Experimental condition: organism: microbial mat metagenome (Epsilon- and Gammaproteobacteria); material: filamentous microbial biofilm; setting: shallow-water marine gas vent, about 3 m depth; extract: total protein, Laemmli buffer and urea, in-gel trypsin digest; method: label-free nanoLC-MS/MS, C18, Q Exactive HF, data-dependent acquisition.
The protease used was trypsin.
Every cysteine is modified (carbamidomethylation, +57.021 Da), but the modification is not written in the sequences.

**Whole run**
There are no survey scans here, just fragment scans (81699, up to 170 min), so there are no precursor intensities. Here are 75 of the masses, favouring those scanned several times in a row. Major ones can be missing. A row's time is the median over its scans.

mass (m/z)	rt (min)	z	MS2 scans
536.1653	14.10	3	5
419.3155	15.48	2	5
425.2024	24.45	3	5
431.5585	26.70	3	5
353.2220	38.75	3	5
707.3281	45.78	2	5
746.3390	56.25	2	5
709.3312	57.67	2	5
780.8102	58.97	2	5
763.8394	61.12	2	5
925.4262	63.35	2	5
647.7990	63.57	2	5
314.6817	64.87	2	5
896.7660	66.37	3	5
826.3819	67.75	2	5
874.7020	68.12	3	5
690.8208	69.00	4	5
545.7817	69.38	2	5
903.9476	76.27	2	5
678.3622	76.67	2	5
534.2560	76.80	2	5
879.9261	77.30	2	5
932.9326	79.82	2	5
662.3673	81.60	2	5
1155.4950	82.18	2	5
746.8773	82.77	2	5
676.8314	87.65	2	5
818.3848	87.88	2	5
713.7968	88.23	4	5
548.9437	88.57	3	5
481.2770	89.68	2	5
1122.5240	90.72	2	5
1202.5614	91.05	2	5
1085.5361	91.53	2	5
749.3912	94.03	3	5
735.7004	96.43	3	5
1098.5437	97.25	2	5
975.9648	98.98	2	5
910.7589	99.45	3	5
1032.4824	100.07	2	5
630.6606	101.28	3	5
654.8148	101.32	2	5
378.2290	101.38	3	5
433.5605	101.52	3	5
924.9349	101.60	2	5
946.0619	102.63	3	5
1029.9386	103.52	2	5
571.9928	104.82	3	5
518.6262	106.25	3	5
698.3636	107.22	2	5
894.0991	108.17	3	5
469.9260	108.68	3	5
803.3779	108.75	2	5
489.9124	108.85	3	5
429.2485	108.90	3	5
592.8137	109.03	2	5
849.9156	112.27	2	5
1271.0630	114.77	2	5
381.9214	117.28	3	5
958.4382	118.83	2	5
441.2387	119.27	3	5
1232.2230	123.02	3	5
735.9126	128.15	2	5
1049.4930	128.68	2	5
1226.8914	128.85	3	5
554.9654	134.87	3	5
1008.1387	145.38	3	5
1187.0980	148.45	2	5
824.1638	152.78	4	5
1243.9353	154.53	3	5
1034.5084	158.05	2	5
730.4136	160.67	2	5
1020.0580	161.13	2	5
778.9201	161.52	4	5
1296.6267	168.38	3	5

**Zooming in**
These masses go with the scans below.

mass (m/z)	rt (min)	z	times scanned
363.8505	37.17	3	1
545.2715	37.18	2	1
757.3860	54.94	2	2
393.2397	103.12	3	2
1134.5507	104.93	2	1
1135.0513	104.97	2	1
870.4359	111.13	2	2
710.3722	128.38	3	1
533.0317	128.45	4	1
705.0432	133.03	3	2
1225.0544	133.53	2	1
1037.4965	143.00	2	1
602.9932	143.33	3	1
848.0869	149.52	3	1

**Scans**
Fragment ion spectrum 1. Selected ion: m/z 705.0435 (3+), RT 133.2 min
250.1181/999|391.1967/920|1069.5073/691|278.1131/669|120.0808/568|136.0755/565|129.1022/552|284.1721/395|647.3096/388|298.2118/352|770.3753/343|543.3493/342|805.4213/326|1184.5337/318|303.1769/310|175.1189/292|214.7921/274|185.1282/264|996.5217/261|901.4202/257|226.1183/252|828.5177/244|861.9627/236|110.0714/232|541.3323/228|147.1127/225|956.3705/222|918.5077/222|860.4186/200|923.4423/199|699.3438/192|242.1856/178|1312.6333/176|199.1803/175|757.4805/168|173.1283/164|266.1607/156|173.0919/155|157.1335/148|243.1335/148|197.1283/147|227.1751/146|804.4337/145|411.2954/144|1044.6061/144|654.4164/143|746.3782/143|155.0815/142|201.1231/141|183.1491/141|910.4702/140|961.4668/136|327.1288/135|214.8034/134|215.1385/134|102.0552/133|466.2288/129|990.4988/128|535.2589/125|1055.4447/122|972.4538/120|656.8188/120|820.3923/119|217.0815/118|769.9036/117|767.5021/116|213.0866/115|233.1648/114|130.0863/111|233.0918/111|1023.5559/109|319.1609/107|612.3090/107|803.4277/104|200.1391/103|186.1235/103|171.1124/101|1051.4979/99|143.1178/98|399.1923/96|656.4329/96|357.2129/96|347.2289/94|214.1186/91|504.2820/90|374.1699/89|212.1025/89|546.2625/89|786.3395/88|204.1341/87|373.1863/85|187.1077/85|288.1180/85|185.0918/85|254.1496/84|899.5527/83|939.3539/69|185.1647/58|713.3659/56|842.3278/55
Potential peptides:
#1 NYLIALLKDPAMASNVDHK: 55%
#2 NYLIALIKDPAMASNVDHK: 45%
Identified fragments (top candidate): y1 (147.1127), y2 (284.1721), y5 (612.3090), y6 (699.3438), y7 (770.3753), y8 (901.4202), y9 (972.4538), y10 (1069.5073), y10^2 (535.2589), y11 (1184.5337), y12 (1312.6333), y12^2 (656.8188), y13^2 (713.3659), y14^2 (769.9036), y15^2 (805.4213), y16^2 (861.9627), y17^2 (918.5077), b2 (278.1131), b3 (391.1967), b4 (504.2820), b9 (1044.6061), y1-H2O (129.1022), y1-NH3 (130.0863), y2-H2O (266.1607), y10-H2O (1051.4979), b3-H2O (373.1863), b3-NH3 (374.1699), a2 (250.1181), IA-CO internal (157.1335), DP-CO internal (185.0918), IA internal (185.1282), NV-CO internal (186.1235), LI-CO internal (199.1803), DP internal (213.0866), NV internal (214.1186), LI internal (227.1751), LK internal (242.1856), LIA internal (298.2118), LKD internal (357.2129), LIAL internal (411.2954), Imm-H (110.0714), Imm-Y (136.0755)

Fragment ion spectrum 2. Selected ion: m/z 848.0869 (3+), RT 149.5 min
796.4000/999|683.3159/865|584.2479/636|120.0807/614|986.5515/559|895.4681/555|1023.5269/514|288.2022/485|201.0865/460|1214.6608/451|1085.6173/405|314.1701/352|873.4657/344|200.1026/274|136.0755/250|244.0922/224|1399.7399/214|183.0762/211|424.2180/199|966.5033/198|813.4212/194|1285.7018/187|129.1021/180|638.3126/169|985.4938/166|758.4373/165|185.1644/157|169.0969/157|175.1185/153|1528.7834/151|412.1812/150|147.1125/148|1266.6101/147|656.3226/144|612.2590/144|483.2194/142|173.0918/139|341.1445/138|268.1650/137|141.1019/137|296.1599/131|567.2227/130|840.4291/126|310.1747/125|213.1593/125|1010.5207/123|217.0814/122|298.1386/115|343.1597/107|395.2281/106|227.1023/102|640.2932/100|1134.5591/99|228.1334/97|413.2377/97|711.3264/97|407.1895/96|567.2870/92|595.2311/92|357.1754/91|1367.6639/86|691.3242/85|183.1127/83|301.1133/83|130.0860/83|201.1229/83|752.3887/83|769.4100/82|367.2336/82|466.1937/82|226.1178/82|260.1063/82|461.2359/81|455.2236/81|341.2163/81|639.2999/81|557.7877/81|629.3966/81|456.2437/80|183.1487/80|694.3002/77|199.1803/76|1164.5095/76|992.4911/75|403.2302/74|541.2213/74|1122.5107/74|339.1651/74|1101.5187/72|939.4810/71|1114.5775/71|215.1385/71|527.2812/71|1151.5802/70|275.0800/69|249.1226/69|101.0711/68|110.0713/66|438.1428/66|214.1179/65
Potential peptides:
#1 ESIVNELTTAFADQGAVIVCNYK: 98%
Identified fragments: y1 (147.1125), y2 (310.1747), y3 (424.2180), y4 (584.2479), y5 (683.3159), y6 (796.4000), y7 (895.4681), y8 (966.5033), y9 (1023.5269), y10 (1151.5802), y11 (1266.6101), b2 (217.0814), y1-H2O (129.1021), y1-NH3 (130.0860), y3-NH3 (407.1895), y4-NH3 (567.2227), y10-NH3 (1134.5591), GAV internal (228.1334), DQG internal (301.1133), NEL-H2O internal (339.1651), GAVI internal (341.2163), VNE internal (343.1597), NEL internal (357.1754), CNY internal (438.1428), IVNE internal (456.2437), Imm-Q (101.0711), Imm-F (120.0807), Imm-Y (136.0755)

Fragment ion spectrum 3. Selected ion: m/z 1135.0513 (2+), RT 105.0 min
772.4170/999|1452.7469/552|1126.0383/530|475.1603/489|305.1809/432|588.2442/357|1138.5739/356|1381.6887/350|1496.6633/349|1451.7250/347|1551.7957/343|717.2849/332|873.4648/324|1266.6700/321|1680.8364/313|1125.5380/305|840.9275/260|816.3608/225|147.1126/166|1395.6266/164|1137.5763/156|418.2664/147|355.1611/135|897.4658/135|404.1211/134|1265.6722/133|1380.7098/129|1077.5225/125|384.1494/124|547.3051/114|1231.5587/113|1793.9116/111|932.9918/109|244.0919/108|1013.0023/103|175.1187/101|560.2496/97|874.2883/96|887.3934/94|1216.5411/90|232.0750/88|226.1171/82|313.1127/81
Potential peptides:
#1 N[+0.9840]GACAIEVADKTYTPQEISAK at M+2: 90%
Identified fragments: y1 (147.1126), y3 (305.1809), y4 (418.2664), y5 (547.3051), y7 (772.4170), y8 (873.4648), y10 (1137.5763), y11 (1265.6722), y12 (1380.7098), y13 (1451.7250), b3 (244.0919), b4 (404.1211), b5 (475.1603), b6 (588.2442), b7 (717.2849), b8 (816.3608), b9 (887.3934), b12 (1231.5587), a6 (560.2496), parent-NH3^2 (1125.5380), PQ internal (226.1171), AC internal (232.0750), PQE internal (355.1611), parent-NH3^2 isotope (1126.0383), y10 isotope (1138.5739), y11 isotope (1266.6700)

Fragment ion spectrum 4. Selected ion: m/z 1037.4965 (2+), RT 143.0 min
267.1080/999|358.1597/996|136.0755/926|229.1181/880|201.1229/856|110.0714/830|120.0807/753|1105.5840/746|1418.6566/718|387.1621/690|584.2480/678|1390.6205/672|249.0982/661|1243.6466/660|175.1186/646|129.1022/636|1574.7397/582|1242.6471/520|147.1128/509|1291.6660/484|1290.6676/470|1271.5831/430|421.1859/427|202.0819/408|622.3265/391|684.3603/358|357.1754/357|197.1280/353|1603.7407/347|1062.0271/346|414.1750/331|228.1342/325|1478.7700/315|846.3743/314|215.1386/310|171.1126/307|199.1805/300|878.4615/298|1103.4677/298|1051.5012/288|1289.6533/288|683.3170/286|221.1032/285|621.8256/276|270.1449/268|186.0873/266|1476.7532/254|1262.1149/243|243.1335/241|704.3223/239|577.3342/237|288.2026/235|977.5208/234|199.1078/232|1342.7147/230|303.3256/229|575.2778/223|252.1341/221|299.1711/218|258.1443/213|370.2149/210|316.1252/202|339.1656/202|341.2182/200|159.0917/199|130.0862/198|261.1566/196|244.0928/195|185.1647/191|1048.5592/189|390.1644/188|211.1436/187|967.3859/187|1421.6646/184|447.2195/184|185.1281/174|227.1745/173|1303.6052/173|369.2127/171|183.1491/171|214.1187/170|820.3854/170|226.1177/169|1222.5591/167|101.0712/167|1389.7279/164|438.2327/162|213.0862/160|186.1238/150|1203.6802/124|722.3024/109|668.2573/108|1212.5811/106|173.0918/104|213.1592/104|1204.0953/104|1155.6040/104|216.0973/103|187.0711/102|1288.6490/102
Potential peptides:
#1 DININ[+0.9840]VTTVEQYVYCNK: 55%
#2 DIN[+0.9840]INVTTVEQYVYCNK: 30%
#3 something unlisted: 15%
Identified fragments (top candidate): y1 (147.1128), y2 (261.1566), y3 (421.1859), y4 (584.2480), y5 (683.3170), y6 (846.3743), y10 (1303.6052), b2 (229.1181), y1-H2O (129.1022), y1-NH3 (130.0862), b4-H2O (438.2327), a2 (201.1229), Imm-Q (101.0712), Imm-Y (136.0755)

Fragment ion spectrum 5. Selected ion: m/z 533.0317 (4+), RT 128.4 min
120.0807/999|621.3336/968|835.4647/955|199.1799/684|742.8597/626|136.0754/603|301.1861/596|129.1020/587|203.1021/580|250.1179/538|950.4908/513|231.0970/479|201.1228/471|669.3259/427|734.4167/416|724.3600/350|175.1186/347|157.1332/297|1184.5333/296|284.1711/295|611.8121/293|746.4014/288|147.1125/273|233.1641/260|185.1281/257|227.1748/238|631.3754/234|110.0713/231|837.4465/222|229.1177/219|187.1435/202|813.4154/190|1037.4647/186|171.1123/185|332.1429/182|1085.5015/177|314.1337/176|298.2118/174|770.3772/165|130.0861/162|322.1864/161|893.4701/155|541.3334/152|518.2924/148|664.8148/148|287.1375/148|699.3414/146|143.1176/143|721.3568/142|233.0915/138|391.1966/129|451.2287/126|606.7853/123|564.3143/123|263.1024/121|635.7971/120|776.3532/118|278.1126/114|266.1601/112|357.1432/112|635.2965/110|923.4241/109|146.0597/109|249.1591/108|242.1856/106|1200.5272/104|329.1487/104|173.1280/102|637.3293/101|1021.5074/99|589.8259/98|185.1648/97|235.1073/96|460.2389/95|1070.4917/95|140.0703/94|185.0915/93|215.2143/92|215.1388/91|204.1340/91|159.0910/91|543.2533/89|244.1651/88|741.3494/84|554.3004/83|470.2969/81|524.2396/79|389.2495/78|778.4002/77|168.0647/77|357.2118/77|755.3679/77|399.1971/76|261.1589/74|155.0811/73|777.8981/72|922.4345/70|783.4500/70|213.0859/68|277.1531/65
Potential peptides:
#1 NYLIALLKDPAM[+15.9949]ASNVDHK: 55%
#2 NYLIALIKDPAM[+15.9949]ASNVDHK: 45%
Identified fragments (top candidate): y1 (147.1125), y2 (284.1711), y3 (399.1971), y6 (699.3414), y7 (770.3772), y10 (1085.5015), y10^2 (543.2533), y11 (1200.5272), y12^2 (664.8148), y13^2 (721.3568), y14^2 (777.8981), y15^2 (813.4154), b2 (278.1126), b3 (391.1966), y1-H2O (129.1020), y1-NH3 (130.0861), y2-H2O (266.1601), y10-CH4SO (1021.5074), a2 (250.1179), Imm-H (110.0713), Imm-Y (136.0754), y14^2 isotope (778.4002)

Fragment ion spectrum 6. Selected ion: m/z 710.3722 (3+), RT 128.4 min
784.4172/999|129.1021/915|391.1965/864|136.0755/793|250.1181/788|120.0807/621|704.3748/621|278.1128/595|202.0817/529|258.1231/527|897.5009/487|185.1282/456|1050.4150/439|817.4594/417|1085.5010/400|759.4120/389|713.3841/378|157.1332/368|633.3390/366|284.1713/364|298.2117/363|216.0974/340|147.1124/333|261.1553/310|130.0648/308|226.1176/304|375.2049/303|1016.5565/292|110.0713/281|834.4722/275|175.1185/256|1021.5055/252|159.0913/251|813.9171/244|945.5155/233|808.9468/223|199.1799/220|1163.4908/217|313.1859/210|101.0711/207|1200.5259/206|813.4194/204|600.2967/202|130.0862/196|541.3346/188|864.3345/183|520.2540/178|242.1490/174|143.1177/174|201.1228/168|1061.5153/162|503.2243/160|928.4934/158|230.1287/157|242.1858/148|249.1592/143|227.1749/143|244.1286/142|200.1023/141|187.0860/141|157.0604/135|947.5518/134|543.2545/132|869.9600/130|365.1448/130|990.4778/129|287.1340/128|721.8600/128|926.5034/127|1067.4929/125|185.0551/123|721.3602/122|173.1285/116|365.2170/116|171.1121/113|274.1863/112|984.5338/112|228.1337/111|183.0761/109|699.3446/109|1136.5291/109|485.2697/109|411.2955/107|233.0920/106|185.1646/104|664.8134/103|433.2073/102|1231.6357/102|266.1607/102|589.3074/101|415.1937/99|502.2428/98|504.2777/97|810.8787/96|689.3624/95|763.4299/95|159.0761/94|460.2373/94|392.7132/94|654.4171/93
Potential peptides:
#1 NYLIALLKDPAM[+15.9949]ASNVDHK: 55%
#2 NYLIALIKDPAM[+15.9949]ASNVDHK: 45%
Identified fragments (top candidate): y1 (147.1124), y2 (284.1713), y3^2 (200.1023), y6 (699.3446), y10 (1085.5010), y10^2 (543.2545), y11 (1200.5259), y12^2 (664.8134), y13^2 (721.3602), y15^2 (813.4194), y16^2 (869.9600), y17^2 (926.5034), b2 (278.1128), b3 (391.1965), b4 (504.2777), y1-H2O (129.1021), y1-NH3 (130.0862), y2-H2O (266.1607), y10-CH4SO (1021.5055), y10-H2O (1067.4929), y11-CH4SO (1136.5291), y13-CH4SO^2 (689.3624), a2 (250.1181), parent-H2O^3 (704.3748), LIA internal (298.2117), LIAL internal (411.2955), Imm-H (110.0713), Imm-Y (136.0755), y13^2 isotope (721.8600), y15^2 isotope (813.9171)

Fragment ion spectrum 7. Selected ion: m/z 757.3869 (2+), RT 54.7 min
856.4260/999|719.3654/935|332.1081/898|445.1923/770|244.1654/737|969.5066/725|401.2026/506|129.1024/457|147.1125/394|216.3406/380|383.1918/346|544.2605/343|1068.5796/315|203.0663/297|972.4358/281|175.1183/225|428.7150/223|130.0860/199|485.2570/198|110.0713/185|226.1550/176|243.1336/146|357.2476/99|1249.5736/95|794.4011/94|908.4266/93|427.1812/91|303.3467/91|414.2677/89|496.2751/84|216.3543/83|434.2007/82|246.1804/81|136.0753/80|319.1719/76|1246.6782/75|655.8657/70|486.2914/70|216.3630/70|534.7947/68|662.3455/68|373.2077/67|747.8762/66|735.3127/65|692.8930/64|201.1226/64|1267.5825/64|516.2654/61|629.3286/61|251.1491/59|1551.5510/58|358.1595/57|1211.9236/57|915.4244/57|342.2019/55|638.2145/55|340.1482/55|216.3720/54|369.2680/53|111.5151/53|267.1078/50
Potential peptides:
#1 SDELVLHGGGNTSVK at M+1: 99%
Identified fragments: y1 (147.1125), y2 (246.1804), y7 (662.3455), y8 (719.3654), y9 (856.4260), y9^2 (428.7150), y10 (969.5066), y10^2 (485.2570), y11 (1068.5796), y11^2 (534.7947), b2 (203.0663), b3 (332.1081), b4 (445.1923), b5 (544.2605), b7 (794.4011), b13 (1267.5825), y1-H2O (129.1024), y1-NH3 (130.0860), b4-H2O (427.1812), b13-H2O (1249.5736), a5 (516.2654), parent-H2O^2 (747.8762), EL internal (243.1336), LH internal (251.1491), DEL-H2O internal (340.1482), ELV internal (342.2019), DEL internal (358.1595), Imm-H (110.0713)

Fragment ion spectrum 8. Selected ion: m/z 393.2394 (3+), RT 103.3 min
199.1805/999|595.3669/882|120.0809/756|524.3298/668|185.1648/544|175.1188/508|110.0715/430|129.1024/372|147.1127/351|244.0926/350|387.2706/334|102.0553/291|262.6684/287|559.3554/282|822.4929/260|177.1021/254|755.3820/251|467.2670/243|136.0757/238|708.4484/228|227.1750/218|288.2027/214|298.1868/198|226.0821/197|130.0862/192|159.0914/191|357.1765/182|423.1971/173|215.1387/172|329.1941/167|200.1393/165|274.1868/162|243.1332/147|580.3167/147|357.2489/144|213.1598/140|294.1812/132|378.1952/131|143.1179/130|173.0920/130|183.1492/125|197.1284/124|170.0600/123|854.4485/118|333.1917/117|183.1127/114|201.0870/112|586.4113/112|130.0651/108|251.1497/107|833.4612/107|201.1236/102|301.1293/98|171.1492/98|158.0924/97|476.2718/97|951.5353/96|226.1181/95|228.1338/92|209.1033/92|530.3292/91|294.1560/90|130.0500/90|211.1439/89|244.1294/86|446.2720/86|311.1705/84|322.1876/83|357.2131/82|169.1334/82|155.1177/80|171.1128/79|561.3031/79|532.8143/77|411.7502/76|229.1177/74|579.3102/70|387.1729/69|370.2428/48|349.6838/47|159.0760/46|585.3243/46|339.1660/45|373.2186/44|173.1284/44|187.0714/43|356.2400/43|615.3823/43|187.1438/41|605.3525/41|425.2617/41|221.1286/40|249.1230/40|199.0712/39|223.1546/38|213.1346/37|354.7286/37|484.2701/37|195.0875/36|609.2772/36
Potential peptides:
#1 LIENIAHLVR: 99%
Identified fragments: y1 (175.1188), y2 (274.1868), y3 (387.2706), y4 (524.3298), y4^2 (262.6684), y5 (595.3669), y5^2 (298.1868), y6 (708.4484), y6^2 (354.7286), y7 (822.4929), y7^2 (411.7502), y8 (951.5353), y8^2 (476.2718), y9^2 (532.8143), b2 (227.1750), y1-NH3 (158.0924), y3-NH3 (370.2428), y8-H2O^2 (467.2670), a2 (199.1805), IAH internal (322.1876), IEN-H2O internal (339.1660), IEN internal (357.1765), Imm-E (102.0553), Imm-H (110.0715)

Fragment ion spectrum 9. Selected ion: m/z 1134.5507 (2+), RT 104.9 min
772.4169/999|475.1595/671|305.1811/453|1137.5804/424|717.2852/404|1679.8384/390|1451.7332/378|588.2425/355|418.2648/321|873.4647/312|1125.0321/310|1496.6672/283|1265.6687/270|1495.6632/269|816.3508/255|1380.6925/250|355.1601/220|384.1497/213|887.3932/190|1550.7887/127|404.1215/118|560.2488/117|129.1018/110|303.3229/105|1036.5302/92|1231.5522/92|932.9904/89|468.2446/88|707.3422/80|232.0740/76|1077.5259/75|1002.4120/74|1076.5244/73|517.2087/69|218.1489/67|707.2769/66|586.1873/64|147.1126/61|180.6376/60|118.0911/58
Potential peptides:
#1 N[+0.9840]GACAIEVADKTYTPQEISAK at M+1: 90%
Identified fragments: y1 (147.1126), y2 (218.1489), y3 (305.1811), y4 (418.2648), y7 (772.4169), y8 (873.4647), y9 (1036.5302), y10 (1137.5804), y11 (1265.6687), y12 (1380.6925), y13 (1451.7332), y14 (1550.7887), y15 (1679.8384), y20^2 (1076.5244), b4 (404.1215), b5 (475.1595), b6 (588.2425), b7 (717.2852), b8 (816.3508), b9 (887.3932), b10 (1002.4120), b12 (1231.5522), b14 (1495.6632), y1-H2O (129.1018), a6 (560.2488), parent-H2O^2 (1125.0321), AC internal (232.0740), PQE internal (355.1601), PQEI internal (468.2446), b14 isotope (1496.6672)

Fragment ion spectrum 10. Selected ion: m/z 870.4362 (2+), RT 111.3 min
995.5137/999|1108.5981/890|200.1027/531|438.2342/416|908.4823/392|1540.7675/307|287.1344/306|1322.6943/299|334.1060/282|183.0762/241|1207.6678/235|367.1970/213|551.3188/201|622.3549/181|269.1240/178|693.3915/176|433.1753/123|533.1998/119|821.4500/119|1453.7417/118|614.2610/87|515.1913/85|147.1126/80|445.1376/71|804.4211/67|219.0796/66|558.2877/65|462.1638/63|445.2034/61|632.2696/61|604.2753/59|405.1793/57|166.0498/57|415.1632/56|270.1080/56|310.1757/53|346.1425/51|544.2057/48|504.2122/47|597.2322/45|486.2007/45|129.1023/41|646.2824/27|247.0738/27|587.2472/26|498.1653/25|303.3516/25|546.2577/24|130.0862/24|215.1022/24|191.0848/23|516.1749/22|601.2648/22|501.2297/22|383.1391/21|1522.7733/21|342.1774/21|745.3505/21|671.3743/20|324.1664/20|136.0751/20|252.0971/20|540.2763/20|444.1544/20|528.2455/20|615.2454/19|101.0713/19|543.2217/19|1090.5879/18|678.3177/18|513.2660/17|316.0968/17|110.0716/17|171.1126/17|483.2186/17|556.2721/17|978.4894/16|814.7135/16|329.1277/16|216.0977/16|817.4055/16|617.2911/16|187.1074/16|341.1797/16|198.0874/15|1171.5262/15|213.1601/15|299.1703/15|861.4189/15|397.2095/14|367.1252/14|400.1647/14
Potential peptides:
#1 AQM[+15.9949]DAVLSDIEFSAVK: 90%
Identified fragments: y1 (147.1126), y5 (551.3188), y8 (908.4823), y9 (995.5137), y10 (1108.5981), y11 (1207.6678), y14 (1540.7675), b2 (200.1027), b4 (462.1638), b5 (533.1998), b6 (632.2696), b7 (745.3505), y1-H2O (129.1023), y1-NH3 (130.0862), y9-NH3 (978.4894), y10-H2O (1090.5879), y14-H2O (1522.7733), b2-NH3 (183.0762), b3-H2O (329.1277), b4-H2O (444.1544), b4-NH3 (445.1376), b5-H2O (515.1913), b5-NH3 (516.1749), b6-H2O (614.2610), b6-NH3 (615.2454), b11-H2O (1171.5262), a6 (604.2753), parent-H2O^2 (861.4189), AV internal (171.1126), VL internal (213.1601), M[+15.9949]DA internal (334.1060), M[+15.9949]DAV internal (433.1753), Imm-Q (101.0713)

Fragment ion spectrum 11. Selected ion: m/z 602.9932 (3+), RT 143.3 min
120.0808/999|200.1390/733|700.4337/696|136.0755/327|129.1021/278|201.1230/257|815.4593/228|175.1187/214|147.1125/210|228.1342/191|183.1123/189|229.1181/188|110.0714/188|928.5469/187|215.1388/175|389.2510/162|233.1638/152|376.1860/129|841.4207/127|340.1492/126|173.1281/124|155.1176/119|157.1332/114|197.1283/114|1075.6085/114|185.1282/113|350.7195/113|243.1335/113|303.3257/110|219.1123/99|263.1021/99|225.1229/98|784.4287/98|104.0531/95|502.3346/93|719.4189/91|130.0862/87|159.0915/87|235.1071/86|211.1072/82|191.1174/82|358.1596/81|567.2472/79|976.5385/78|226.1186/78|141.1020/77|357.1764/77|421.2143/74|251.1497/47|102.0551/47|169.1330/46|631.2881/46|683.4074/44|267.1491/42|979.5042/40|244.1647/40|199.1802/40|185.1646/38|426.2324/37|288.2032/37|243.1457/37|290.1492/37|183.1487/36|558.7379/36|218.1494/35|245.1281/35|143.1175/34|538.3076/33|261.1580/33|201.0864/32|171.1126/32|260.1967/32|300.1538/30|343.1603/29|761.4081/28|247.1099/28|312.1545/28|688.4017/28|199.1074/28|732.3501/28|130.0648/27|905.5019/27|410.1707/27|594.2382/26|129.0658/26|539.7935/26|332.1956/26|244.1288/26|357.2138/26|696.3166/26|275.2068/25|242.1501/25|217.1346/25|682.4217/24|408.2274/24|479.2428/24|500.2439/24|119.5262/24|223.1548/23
Potential peptides: none found

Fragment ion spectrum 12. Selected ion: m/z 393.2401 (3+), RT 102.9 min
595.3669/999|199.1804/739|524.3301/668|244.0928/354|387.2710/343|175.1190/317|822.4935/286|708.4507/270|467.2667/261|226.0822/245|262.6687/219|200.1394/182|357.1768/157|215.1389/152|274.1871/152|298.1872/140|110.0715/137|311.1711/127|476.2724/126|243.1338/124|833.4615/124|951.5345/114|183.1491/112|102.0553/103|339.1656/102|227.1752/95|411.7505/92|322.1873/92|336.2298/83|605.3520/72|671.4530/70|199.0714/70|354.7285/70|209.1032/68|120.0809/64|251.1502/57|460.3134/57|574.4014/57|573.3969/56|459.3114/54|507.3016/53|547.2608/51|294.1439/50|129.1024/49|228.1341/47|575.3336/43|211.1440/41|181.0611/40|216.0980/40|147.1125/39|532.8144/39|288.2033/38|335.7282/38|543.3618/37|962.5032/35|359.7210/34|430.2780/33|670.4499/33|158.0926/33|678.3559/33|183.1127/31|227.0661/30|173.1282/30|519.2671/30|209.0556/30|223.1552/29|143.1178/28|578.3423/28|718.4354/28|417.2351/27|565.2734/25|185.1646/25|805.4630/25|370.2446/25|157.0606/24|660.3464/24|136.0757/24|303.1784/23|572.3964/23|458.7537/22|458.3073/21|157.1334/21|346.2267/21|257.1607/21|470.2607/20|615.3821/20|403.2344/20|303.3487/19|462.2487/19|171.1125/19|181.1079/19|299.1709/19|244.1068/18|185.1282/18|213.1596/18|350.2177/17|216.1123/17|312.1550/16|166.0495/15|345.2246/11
Same precursor as scan 8 and at about the same time. Recurring here: scan 8's y5^2, y6, y6^2, y7, y7^2, y8, y8^2 and y9^2.
Potential peptides:
#1 LIENIAHLVR: 99%
Identified fragments: y1 (175.1190), y2 (274.1871), y3 (387.2710), y4 (524.3301), y4^2 (262.6687), y5 (595.3669), y5^2 (298.1872), y6 (708.4507), y6^2 (354.7285), y7 (822.4935), y7^2 (411.7505), y8 (951.5345), y8^2 (476.2724), y9^2 (532.8144), b2 (227.1752), b4 (470.2607), y1-NH3 (158.0926), y2-NH3 (257.1607), y3-NH3 (370.2446), y4-NH3 (507.3016), y5-NH3 (578.3423), y7-NH3 (805.4630), y7-NH3^2 (403.2344), y8-H2O^2 (467.2667), a2 (199.1804), IA-CO internal (157.1334), AH-CO internal (181.1079), IA internal (185.1282), LV-CO internal (185.1646), NI-CO internal (200.1394), AH internal (209.1032), LV internal (213.1596), IE-CO internal (215.1389), EN-CO internal (216.0980), HL-CO internal (223.1552), EN-H2O internal (226.0822), NI internal (228.1341), IE internal (243.1338), EN internal (244.0928), HL internal (251.1502), NIA internal (299.1709), IAH internal (322.1873), IEN-H2O internal (339.1656), HLV internal (350.2177), IEN internal (357.1768), Imm-E (102.0553), Imm-H (110.0715)

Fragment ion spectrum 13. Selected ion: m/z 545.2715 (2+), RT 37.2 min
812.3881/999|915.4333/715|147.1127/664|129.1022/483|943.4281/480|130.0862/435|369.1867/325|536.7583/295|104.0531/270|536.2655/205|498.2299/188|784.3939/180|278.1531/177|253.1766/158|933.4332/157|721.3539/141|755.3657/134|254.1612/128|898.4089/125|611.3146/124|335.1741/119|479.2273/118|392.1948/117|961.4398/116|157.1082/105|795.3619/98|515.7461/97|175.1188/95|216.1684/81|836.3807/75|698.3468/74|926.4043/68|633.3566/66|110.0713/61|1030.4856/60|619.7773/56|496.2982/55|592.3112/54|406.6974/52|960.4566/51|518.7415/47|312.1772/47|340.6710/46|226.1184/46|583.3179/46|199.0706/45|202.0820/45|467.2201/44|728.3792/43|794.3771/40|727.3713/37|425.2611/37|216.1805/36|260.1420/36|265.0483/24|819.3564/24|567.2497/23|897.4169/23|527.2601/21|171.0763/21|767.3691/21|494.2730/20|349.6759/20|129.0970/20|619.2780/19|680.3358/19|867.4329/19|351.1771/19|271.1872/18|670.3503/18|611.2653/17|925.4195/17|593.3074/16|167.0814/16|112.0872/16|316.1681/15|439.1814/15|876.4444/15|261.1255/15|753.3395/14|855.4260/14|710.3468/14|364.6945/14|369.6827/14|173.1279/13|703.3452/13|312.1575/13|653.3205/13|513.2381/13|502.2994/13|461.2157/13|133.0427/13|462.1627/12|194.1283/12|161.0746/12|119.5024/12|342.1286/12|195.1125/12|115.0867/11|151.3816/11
Potential peptides:
#1 RPDEISGGMK: 99%
Identified fragments: y1 (147.1127), y2 (278.1531), y3 (335.1741), y4 (392.1948), y5 (479.2273), y6 (592.3112), y7 (721.3539), y8 (836.3807), y9 (933.4332), y9^2 (467.2201), b2 (254.1612), b3 (369.1867), b4 (498.2299), b5 (611.3146), b6 (698.3468), b6^2 (349.6759), b7 (755.3657), b8 (812.3881), b8^2 (406.6974), b9 (943.4281), y1-H2O (129.1022), y1-NH3 (130.0862), y2-H2O (260.1420), y2-NH3 (261.1255), y5-H2O (461.2157), y7-H2O (703.3452), y8-NH3 (819.3564), b3-H2O (351.1771), b5-H2O (593.3074), b6-H2O (680.3358), b6-H2O^2 (340.6710), b8-H2O (794.3771), b8-NH3 (795.3619), b9-H2O (925.4195), b9-NH3 (926.4043), a5 (583.3179), a6 (670.3503), a7 (727.3713), a8 (784.3939), a9 (915.4333), parent-H2O^2 (536.2655), parent-NH3^2 (536.7583), SGG internal (202.0820), PDE internal (342.1286), Imm-M (104.0531), Imm-R-NH3 (112.0872)

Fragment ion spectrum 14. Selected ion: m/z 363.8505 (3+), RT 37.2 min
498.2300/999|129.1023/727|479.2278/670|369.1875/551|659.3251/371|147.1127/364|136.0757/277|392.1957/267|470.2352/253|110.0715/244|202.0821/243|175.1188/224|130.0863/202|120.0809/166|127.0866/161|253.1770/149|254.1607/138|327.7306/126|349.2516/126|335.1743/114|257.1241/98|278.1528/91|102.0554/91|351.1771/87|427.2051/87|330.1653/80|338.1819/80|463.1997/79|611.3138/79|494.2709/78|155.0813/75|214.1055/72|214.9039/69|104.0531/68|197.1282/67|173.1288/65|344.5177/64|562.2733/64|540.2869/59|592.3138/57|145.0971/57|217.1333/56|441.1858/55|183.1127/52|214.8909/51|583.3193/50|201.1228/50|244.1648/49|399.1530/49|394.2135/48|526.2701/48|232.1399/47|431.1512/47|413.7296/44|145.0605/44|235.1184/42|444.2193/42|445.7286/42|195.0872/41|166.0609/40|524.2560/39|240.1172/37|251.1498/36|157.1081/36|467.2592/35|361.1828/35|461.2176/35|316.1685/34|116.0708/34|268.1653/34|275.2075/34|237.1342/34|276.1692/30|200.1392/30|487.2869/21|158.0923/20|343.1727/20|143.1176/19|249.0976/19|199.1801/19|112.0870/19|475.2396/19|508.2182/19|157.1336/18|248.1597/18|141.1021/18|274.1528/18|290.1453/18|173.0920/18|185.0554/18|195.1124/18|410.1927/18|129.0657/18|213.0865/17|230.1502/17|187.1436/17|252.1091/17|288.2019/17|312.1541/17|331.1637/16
Same neutral mass as scan 13, in a different charge state and at about the same time. Recurring here: scan 13's b4, b5, y1, y2, y3, y4, y5 and y6.
Potential peptides:
#1 RPDEISGGMK: 99%
Identified fragments: y1 (147.1127), y2 (278.1528), y3 (335.1743), y4 (392.1957), y5 (479.2278), y5^2 (240.1172), y6 (592.3138), y7^2 (361.1828), b2 (254.1607), b3 (369.1875), b4 (498.2300), b5 (611.3138), y1-H2O (129.1023), y1-NH3 (130.0863), y5-H2O (461.2176), b2-NH3 (237.1342), b3-H2O (351.1771), a4 (470.2352), a5 (583.3193), SGG internal (202.0821), EIS-H2O internal (312.1541), EIS internal (330.1653), Imm-E (102.0554), Imm-M (104.0531), Imm-R-NH3 (112.0870)

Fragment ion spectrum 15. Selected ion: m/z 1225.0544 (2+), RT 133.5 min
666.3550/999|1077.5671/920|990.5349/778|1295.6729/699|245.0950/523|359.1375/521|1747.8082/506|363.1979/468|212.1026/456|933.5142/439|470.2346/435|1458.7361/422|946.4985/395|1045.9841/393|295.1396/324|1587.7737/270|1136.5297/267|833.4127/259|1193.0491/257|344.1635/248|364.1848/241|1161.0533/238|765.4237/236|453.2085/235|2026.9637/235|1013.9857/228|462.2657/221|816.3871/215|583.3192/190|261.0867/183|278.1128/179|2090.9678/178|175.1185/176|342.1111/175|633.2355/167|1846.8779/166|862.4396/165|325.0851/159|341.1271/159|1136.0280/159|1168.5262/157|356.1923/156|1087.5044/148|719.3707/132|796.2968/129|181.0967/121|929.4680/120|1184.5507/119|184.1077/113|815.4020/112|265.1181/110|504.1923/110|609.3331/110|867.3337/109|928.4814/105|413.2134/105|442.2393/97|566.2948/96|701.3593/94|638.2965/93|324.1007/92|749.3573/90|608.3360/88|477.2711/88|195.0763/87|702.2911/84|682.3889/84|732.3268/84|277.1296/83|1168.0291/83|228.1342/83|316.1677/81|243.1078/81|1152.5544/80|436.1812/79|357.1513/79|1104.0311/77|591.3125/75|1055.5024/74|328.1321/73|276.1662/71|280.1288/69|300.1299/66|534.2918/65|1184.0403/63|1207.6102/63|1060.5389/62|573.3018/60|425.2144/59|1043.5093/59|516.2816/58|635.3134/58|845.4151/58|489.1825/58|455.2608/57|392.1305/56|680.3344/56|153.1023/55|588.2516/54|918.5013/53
Potential peptides: unknown

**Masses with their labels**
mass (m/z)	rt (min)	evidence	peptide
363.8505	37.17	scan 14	RPDEISGGMK
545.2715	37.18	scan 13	RPDEISGGMK
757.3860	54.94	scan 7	SDELVLHGGGNTSVK at M+1
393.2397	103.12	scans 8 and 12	LIENIAHLVR
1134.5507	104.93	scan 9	N[+0.9840]GACAIEVADKTYTPQEISAK at M+1
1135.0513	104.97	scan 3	N[+0.9840]GACAIEVADKTYTPQEISAK at M+2
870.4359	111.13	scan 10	AQM[+15.9949]DAVLSDIEFSAVK
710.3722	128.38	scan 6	NYLIALLKDPAM[+15.9949]ASNVDHK (I or L uncertain)
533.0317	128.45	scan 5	NYLIALLKDPAM[+15.9949]ASNVDHK (I or L uncertain)
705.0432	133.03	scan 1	NYLIALLKDPAMASNVDHK (I or L uncertain)
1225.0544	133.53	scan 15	no label
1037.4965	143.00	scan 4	DININ[+0.9840]VTTVEQYVYCNK (uncertain)
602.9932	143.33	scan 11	no label
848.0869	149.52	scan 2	ESIVNELTTAFADQGAVIVCNYK